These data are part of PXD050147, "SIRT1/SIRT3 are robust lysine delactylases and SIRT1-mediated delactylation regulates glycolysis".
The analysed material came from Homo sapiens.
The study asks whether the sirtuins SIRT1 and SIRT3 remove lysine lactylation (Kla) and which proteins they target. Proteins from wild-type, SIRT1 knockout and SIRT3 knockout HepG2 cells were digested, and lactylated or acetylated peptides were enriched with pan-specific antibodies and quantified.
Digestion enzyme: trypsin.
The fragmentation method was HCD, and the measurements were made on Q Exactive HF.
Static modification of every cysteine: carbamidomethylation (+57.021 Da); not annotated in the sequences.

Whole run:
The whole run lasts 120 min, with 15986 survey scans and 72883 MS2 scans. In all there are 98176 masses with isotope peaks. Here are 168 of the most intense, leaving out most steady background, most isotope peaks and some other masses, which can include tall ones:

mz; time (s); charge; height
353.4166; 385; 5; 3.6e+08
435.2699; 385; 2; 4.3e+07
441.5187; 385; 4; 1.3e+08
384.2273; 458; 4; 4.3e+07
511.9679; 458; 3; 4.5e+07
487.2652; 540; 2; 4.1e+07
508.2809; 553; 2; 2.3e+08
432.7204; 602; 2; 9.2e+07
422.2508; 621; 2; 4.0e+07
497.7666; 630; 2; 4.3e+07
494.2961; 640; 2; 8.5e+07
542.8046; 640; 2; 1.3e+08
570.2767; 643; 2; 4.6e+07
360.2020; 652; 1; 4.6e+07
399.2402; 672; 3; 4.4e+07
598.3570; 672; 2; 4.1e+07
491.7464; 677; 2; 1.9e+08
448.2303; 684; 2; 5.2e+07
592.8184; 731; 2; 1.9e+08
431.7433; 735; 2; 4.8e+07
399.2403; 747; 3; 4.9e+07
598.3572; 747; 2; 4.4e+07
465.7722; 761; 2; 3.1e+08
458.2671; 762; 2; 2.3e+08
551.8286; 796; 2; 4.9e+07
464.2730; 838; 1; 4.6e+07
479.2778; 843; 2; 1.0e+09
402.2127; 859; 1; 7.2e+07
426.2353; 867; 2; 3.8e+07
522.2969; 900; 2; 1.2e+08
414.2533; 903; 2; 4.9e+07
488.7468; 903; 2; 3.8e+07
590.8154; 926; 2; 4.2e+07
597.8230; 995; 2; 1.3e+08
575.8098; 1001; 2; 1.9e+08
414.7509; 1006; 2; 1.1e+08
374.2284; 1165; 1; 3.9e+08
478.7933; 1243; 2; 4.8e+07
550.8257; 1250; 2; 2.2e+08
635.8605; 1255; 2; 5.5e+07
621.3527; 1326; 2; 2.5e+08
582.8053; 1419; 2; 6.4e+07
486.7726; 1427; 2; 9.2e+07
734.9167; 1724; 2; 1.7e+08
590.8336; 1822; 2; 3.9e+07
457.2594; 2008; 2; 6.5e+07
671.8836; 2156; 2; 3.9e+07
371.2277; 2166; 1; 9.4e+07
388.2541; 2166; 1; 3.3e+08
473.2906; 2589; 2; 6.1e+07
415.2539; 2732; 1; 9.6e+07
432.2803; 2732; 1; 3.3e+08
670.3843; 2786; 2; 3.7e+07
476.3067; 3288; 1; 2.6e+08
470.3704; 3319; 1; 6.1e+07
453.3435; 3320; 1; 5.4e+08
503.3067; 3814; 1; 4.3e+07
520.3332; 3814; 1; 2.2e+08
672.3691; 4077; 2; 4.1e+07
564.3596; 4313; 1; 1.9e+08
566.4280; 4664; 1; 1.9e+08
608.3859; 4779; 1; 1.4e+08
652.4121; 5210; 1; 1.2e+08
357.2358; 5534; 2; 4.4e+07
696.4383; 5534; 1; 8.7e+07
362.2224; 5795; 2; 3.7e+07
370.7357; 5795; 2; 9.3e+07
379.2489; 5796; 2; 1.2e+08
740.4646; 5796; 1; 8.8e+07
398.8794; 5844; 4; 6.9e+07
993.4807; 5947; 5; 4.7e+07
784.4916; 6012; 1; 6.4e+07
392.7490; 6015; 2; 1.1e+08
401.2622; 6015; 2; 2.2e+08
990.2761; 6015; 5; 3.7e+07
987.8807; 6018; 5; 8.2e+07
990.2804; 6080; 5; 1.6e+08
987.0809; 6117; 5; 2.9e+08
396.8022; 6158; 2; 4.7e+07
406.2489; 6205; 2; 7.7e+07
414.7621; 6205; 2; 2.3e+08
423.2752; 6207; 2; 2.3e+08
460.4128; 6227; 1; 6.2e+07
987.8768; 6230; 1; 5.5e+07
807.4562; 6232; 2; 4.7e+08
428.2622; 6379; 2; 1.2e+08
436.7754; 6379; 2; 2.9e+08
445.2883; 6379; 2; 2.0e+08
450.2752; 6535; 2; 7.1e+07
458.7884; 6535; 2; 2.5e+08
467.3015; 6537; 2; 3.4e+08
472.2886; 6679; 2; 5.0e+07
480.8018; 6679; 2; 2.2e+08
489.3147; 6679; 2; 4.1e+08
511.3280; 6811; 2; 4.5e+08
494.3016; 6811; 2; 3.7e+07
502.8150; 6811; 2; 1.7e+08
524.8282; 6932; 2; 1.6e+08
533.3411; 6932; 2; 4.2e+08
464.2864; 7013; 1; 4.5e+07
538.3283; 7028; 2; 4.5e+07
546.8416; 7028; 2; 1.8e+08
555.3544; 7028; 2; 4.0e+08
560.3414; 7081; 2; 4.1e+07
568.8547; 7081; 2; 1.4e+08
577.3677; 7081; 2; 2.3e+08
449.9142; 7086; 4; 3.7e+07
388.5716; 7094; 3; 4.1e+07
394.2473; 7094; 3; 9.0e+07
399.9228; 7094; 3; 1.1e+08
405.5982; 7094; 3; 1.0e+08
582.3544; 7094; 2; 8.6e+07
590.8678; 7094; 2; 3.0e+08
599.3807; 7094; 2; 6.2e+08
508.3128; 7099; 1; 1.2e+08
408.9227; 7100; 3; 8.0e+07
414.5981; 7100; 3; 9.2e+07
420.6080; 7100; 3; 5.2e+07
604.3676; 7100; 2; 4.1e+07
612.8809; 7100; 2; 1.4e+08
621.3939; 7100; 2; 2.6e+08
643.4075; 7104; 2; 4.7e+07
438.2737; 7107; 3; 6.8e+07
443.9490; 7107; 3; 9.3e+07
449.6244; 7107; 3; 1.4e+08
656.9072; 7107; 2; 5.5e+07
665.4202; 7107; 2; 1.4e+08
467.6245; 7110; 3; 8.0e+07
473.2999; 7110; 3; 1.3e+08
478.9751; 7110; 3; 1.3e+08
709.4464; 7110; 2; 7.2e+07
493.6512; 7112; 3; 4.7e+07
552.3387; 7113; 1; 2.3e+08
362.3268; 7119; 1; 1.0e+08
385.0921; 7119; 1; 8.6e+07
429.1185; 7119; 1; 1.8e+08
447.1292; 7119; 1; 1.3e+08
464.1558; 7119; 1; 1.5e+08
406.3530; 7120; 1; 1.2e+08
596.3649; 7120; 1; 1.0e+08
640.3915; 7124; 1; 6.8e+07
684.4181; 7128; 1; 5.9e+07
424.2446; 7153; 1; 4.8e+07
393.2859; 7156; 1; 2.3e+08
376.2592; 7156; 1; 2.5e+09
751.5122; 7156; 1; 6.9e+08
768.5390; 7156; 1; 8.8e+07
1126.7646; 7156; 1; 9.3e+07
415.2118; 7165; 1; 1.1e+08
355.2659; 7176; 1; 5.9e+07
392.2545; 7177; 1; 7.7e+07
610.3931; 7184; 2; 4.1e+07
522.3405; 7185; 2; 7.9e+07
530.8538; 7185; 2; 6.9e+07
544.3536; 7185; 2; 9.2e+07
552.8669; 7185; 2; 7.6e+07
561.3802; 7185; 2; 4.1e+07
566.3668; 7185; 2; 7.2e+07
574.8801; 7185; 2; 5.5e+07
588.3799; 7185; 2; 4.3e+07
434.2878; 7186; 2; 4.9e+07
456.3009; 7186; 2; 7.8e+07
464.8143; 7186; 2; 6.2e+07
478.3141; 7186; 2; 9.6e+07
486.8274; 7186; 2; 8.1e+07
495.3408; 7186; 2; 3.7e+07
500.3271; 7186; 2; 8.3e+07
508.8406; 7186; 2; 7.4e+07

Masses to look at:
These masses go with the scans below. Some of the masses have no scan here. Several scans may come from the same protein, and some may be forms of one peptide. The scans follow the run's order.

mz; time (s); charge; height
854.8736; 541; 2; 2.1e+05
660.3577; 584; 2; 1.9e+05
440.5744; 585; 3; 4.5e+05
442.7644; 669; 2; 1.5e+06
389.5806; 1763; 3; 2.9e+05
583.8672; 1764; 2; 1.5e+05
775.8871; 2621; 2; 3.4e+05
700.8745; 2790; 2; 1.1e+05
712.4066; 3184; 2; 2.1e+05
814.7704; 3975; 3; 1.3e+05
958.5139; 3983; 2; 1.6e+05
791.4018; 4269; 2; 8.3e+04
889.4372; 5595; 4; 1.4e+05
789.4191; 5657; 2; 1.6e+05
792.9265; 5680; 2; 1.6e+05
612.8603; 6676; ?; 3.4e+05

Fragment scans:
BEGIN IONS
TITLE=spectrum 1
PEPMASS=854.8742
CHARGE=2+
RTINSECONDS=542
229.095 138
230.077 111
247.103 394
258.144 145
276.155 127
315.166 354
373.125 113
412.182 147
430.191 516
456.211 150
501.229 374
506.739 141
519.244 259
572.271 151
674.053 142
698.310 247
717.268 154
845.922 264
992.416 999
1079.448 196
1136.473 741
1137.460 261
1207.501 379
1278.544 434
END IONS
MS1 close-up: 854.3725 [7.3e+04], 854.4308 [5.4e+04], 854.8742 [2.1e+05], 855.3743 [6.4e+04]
Fragment annotation:
* 992.416 = y_9
* 1136.473 = y_11
* 430.191 = b_4
* 1278.544 = y_13
* 1207.501 = y_12
* 501.229 = b_5
* 315.166 = int(GGK(lac))
* 519.244 = y_4
* 698.310 = b_8-H2O
* 1079.448 = y_10
* 572.271 = b_6
* 412.182 = b_4-H2O
* 258.144 = y_2-H2O
* 276.155 = y_2
* 230.077 = b_3
Putative peptide: DGGK(lac)AAGSPSSSDQDEK isolated at M+1 90%
Source protein: Protein PRRC2C (PRRC2C, Q9Y520)

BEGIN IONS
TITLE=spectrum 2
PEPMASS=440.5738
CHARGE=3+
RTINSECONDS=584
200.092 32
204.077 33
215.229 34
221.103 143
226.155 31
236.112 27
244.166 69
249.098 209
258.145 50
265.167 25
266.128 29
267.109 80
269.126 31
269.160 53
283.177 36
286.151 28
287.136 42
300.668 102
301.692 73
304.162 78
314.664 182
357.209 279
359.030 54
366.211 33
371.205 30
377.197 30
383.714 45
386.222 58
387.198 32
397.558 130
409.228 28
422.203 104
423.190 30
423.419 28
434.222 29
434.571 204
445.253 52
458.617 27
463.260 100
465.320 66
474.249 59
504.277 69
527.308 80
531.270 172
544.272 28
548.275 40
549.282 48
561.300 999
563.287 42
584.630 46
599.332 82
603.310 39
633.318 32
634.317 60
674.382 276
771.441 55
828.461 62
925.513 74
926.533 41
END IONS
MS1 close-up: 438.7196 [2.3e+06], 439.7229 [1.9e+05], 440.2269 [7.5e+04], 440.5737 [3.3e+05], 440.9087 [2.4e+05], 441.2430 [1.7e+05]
Fragment annotation:
* 561.300 = y_4
* 674.382 = y_5
* 249.098 = b_2-H2O
* 434.571 = precursor-H2O(3+)
* 314.664 = b_6-H2O(2+)
* 531.270 = b_5-H2O
* 397.558 = y_10(3+)
* 463.260 = y_8(2+)
* 527.308 = y_9(2+)
* 267.109 = b_2
* 304.162 = y_2
* 925.513 = y_8
* 504.277 = y_3
* 828.461 = y_7
* 474.249 = b_4-H2O
* 386.222 = y_6(2+)
* 771.441 = y_6
* 258.145 = int(GK(lac))
* 549.282 = b_5
* 287.136 = y_2-NH3
* 283.177 = int(KPG)
* 226.155 = int(KP)
* 377.197 = b_3-H2O
* 371.205 = b_7-H2O(2+)
* 286.151 = y_2-H2O
* 544.272 = y_4-NH3
Putative peptide: EHKPGPIGK(lac)ER 75%
Source protein: Protein PRRC2C (PRRC2C, Q9Y520), if the peptide is right

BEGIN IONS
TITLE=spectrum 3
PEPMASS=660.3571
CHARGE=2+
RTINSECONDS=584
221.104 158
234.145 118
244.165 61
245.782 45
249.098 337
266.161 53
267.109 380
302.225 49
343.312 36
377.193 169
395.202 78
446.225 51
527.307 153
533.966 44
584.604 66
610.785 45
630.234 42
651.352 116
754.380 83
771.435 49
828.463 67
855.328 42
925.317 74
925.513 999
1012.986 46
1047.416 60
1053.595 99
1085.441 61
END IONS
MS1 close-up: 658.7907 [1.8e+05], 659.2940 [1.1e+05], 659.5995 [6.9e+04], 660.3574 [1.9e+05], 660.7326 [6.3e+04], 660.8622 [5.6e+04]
Fragment annotation:
* 925.513 = y_8
* 267.109 = b_2
* 249.098 = b_2-H2O
* 377.193 = b_3-H2O
* 527.307 = y_9(2+)
* 651.352 = precursor-H2O(2+)
* 1053.595 = y_9
* 395.202 = b_3
* 828.463 = y_7
* 266.161 = int(HK)
* 771.435 = y_6
Putative peptide: EHKPGPIGK(lac)ER 35%
Source protein: Protein PRRC2C (PRRC2C, Q9Y520), if the peptide is right

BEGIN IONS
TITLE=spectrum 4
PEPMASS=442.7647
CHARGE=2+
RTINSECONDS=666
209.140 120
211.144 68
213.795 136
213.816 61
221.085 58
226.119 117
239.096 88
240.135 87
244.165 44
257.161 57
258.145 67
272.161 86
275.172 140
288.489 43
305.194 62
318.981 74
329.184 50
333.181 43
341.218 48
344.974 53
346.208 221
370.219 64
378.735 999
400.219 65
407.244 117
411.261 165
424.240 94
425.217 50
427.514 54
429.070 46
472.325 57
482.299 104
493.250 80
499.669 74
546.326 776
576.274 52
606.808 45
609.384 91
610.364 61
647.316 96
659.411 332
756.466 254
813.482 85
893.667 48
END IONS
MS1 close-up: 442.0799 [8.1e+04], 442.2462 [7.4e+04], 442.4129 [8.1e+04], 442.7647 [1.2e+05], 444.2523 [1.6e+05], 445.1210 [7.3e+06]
Fragment annotation:
* 378.735 = y_6(2+)
* 546.326 = y_4
* 659.411 = y_5
* 756.466 = y_6
* 346.208 = y_3
* 411.261 = int(PIK(lac))
* 275.172 = y_2
* 407.244 = y_7(2+)
* 226.119 = b_3
* 482.299 = int(PIK(lac)A)
* 272.161 = int(K(lac)A)
* 813.482 = y_7
* 211.144 = int(PI)
* 258.145 = y_2-NH3
* 400.219 = int(K(lac)AQ)
* 370.219 = y_6-NH3(2+)
* 610.364 = b_6
* 257.161 = y_2-H2O
* 329.184 = y_3-NH3
* 244.165 = int(K(lac)A-CO)
Putative peptide: AGPIK(lac)AQK 75%
Source protein: Protein PRRC2C (PRRC2C, Q9Y520), if the peptide is right

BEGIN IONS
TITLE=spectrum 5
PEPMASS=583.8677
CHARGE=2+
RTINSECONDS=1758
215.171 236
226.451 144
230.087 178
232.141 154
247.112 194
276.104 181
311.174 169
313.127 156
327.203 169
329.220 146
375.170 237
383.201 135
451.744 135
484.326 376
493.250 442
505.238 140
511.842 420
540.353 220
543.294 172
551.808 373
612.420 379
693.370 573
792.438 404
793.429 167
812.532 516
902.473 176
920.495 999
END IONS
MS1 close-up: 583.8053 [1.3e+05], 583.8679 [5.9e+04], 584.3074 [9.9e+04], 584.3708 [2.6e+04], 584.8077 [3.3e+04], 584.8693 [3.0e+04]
Fragment annotation:
* 812.532 = y_6
* 511.842 = y_8(2+)
* 612.420 = y_5
* 484.326 = y_4
* 540.353 = y_9(2+)
Putative peptide: SGPIK(lac)KPVLR 90%
Source protein: Protein PRRC2C (PRRC2C, Q9Y520)

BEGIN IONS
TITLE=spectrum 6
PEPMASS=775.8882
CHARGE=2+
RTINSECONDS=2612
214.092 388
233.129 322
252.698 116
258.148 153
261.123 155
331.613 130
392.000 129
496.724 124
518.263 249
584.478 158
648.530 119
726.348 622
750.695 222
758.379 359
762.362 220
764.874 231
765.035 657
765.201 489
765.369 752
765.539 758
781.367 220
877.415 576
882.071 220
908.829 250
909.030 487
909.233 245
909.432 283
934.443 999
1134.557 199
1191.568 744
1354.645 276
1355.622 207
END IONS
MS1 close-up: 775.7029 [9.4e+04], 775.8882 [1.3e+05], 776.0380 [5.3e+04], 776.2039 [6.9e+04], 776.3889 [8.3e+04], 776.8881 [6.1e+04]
Fragment annotation:
* 934.443 = y_8
* 1191.568 = y_10
* 726.348 = y_12(2+)
* 877.415 = y_7
* 1354.645 = y_11
* 518.263 = int(PYGK(lac))
* 762.362 = y_6-H2O
* 1134.557 = y_9
Putative peptide: VPYGK(lac)GPSFNQER 90%
Source protein: Protein PRRC2C (PRRC2C, Q9Y520)

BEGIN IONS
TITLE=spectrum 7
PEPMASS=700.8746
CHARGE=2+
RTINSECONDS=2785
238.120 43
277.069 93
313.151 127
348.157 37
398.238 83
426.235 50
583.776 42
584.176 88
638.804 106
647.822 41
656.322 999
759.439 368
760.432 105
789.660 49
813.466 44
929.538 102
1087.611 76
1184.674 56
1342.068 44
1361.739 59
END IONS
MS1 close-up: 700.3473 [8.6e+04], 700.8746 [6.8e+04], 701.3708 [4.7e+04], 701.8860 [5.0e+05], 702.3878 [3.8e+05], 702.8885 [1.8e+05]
Fragment annotation:
* 759.439 = y_6
* 313.151 = int(PSAG)
* 929.538 = y_8
* 1087.611 = y_10
* 1184.674 = y_11
* 426.235 = int(PSAGI)
Putative peptide: SEPSAGIPK(lac)VTSR 35%
Source protein: Protein PRRC2C (PRRC2C, Q9Y520), if the peptide is right

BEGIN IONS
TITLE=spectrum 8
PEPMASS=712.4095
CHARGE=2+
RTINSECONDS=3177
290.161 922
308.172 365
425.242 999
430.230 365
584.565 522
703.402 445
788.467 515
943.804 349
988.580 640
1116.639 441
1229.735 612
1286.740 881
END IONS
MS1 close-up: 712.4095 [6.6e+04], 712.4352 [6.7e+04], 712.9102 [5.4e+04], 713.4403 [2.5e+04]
Fragment annotation:
* 290.161 = b_3-H2O
* 1286.740 = y_12
* 988.580 = y_9
* 1229.735 = y_11
* 788.467 = y_7
* 703.402 = precursor-H2O(2+)
* 1116.639 = y_10
* 308.172 = b_3
Putative peptide: HGLQSLGK(lac)VGISR 35%
Source protein: Protein PRRC2C (PRRC2C, Q9Y520), if the peptide is right

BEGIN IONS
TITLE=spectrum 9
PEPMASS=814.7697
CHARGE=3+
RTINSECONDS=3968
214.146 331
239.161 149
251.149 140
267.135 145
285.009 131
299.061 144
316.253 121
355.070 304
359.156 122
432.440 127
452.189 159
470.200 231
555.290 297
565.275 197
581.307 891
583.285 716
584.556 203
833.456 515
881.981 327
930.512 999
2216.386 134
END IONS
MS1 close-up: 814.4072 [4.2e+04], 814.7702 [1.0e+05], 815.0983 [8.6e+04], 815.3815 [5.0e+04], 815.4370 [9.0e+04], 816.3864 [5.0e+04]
Fragment annotation:
* 930.512 = y_16(2+)
* 581.307 = y_5
* 583.285 = b_6
* 833.456 = y_14(2+)
* 881.981 = y_15(2+)
* 555.290 = a_6
* 470.200 = b_5
* 565.275 = b_6-H2O
* 452.189 = b_5-H2O
* 251.149 = int(HL)
Putative peptide: GTSSHLPPPPK(lac)LLAQQHPPPDR 35%
Source protein: Protein PRRC2C (PRRC2C, Q9Y520), if the peptide is right

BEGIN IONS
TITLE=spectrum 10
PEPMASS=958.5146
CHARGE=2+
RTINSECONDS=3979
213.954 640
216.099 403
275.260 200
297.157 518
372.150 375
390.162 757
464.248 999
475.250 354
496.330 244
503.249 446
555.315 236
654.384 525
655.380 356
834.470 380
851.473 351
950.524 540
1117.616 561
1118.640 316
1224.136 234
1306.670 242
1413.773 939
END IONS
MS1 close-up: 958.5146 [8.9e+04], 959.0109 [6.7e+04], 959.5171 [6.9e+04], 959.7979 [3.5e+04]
Fragment annotation:
* 464.248 = y_4
* 1413.773 = y_13
* 390.162 = b_4
* 1117.616 = y_10
* 654.384 = int(PSVAK(lac)V)
* 297.157 = int(PAQ)
* 503.249 = b_5
* 216.099 = int(SQ)
* 834.470 = y_7
* 372.150 = b_4-H2O
* 475.250 = a_5
* 555.315 = int(PSVAK(lac))
Putative peptide: SSSQIPAQPSVAK(lac)VPYGK 40%
Source protein: Protein PRRC2C (PRRC2C, Q9Y520), if the peptide is right

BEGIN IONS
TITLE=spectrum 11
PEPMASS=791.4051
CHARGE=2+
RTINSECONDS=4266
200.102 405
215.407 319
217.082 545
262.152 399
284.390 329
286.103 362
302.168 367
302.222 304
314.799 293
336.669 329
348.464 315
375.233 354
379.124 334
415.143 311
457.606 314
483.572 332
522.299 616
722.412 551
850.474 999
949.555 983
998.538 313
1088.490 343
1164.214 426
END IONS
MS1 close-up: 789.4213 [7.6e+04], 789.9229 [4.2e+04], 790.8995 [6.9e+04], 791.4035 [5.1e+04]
Fragment annotation:
* 850.474 = y_6
* 949.555 = y_7
* 522.299 = y_4
* 722.412 = y_5
* 217.082 = b_2
* 200.102 = int(AQ)
* 262.152 = y_2
* 286.103 = b_3-H2O
* 375.233 = y_3
* 415.143 = b_4-H2O
Putative peptide: ESSEAQVQK(lac)FLSR isolated at M+1 90%
Source protein: Protein PRRC2C (PRRC2C, Q9Y520)

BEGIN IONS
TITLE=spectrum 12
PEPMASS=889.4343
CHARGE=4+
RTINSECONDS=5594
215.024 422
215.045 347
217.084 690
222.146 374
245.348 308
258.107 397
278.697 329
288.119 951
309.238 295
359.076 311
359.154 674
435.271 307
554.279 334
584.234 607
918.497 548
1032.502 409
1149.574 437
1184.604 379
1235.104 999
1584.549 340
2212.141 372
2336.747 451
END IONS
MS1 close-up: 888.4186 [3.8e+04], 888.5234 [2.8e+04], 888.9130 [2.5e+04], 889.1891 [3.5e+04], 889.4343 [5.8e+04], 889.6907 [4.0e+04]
Fragment annotation:
* 288.119 = b_3
* 217.084 = b_2
* 359.154 = b_4
* 918.497 = y_7
* 1149.574 = y_19(2+)
* 1032.502 = y_17(2+)
* 435.271 = y_3
Putative peptide: SEAALDQEQITAAYSVEHN(deam)QLEAHPK(lac)ADFIR 25% / SEAALDQEQITAAYSVEHNQ(deam)LEAHPK(lac)ADFIR 5%
Source protein: Protein PRRC2C (PRRC2C, Q9Y520), if the peptide is right

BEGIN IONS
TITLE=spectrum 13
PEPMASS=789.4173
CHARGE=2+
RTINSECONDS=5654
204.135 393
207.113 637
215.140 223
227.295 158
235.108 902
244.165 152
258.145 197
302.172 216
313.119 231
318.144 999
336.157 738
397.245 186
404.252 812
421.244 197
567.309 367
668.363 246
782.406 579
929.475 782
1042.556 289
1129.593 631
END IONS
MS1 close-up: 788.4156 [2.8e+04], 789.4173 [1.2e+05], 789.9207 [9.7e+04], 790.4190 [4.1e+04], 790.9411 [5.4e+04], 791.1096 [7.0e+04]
Fragment annotation:
* 318.144 = b_3-H2O
* 235.108 = b_2
* 404.252 = y_3
* 929.475 = y_7
* 336.157 = b_3
* 207.113 = a_2
* 1129.593 = y_9
* 782.406 = y_6
* 204.135 = y_2
* 567.309 = y_4
* 1042.556 = y_8
* 668.363 = y_5
* 215.140 = int(TL)
* 302.172 = int(TLS)
* 258.145 = int(K(lac)G)
Putative peptide: YATLSLFNTYK(lac)GK 75%
Source protein: Protein PRRC2C (PRRC2C, Q9Y520), if the peptide is right

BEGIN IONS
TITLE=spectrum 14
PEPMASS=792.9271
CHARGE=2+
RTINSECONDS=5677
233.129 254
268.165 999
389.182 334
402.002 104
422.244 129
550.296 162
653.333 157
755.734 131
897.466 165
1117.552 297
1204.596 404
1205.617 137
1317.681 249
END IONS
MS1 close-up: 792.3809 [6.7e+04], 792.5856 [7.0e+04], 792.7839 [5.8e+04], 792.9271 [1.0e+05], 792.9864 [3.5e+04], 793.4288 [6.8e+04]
Fragment annotation:
* 268.165 = b_3
* 1204.596 = y_9
* 1117.552 = y_8
* 1317.681 = y_10
* 550.296 = y_4
* 422.244 = y_3
Putative peptide: PAVLSGYFK(lac)QFQK 90%
Source protein: Protein PRRC2C (PRRC2C, Q9Y520)

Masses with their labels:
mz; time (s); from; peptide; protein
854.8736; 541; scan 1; DGGK(lac)AAGSPSSSDQDEK isolated at M+1; PRRC2C
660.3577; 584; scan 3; EHKPGPIGK(lac)ER (only a guess); PRRC2C, if the peptide is right
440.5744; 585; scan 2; EHKPGPIGK(lac)ER (uncertain); PRRC2C, if the peptide is right
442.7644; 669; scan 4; AGPIK(lac)AQK (uncertain); PRRC2C, if the peptide is right
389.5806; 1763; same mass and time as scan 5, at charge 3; SGPIK(lac)KPVLR; PRRC2C
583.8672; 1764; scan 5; SGPIK(lac)KPVLR; PRRC2C
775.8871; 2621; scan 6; VPYGK(lac)GPSFNQER; PRRC2C
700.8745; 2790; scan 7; SEPSAGIPK(lac)VTSR (only a guess); PRRC2C, if the peptide is right
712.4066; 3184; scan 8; HGLQSLGK(lac)VGISR (only a guess); PRRC2C, if the peptide is right
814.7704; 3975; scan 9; GTSSHLPPPPK(lac)LLAQQHPPPDR (only a guess); PRRC2C, if the peptide is right
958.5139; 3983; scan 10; SSSQIPAQPSVAK(lac)VPYGK (only a guess); PRRC2C, if the peptide is right
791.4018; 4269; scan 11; ESSEAQVQK(lac)FLSR isolated at M+1; PRRC2C
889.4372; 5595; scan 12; SEAALDQEQITAAYSVEHN(deam)QLEAHPK(lac)ADFIR (only a guess); PRRC2C, if the peptide is right
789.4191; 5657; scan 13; YATLSLFNTYK(lac)GK (uncertain); PRRC2C, if the peptide is right
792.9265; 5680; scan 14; PAVLSGYFK(lac)QFQK; PRRC2C
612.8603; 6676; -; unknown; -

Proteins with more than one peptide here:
- Scans 1, 5, 6, 11 and 14: 5 peptides of Protein PRRC2C (PRRC2C, Q9Y520). These scans cover residues 180-196, 388-400, 657-669, 865-877 and 1013-1022 of its 2896 residues. Scans 2, 3, 4, 7, 8, 9, 10, 12 and 13 may belong here too.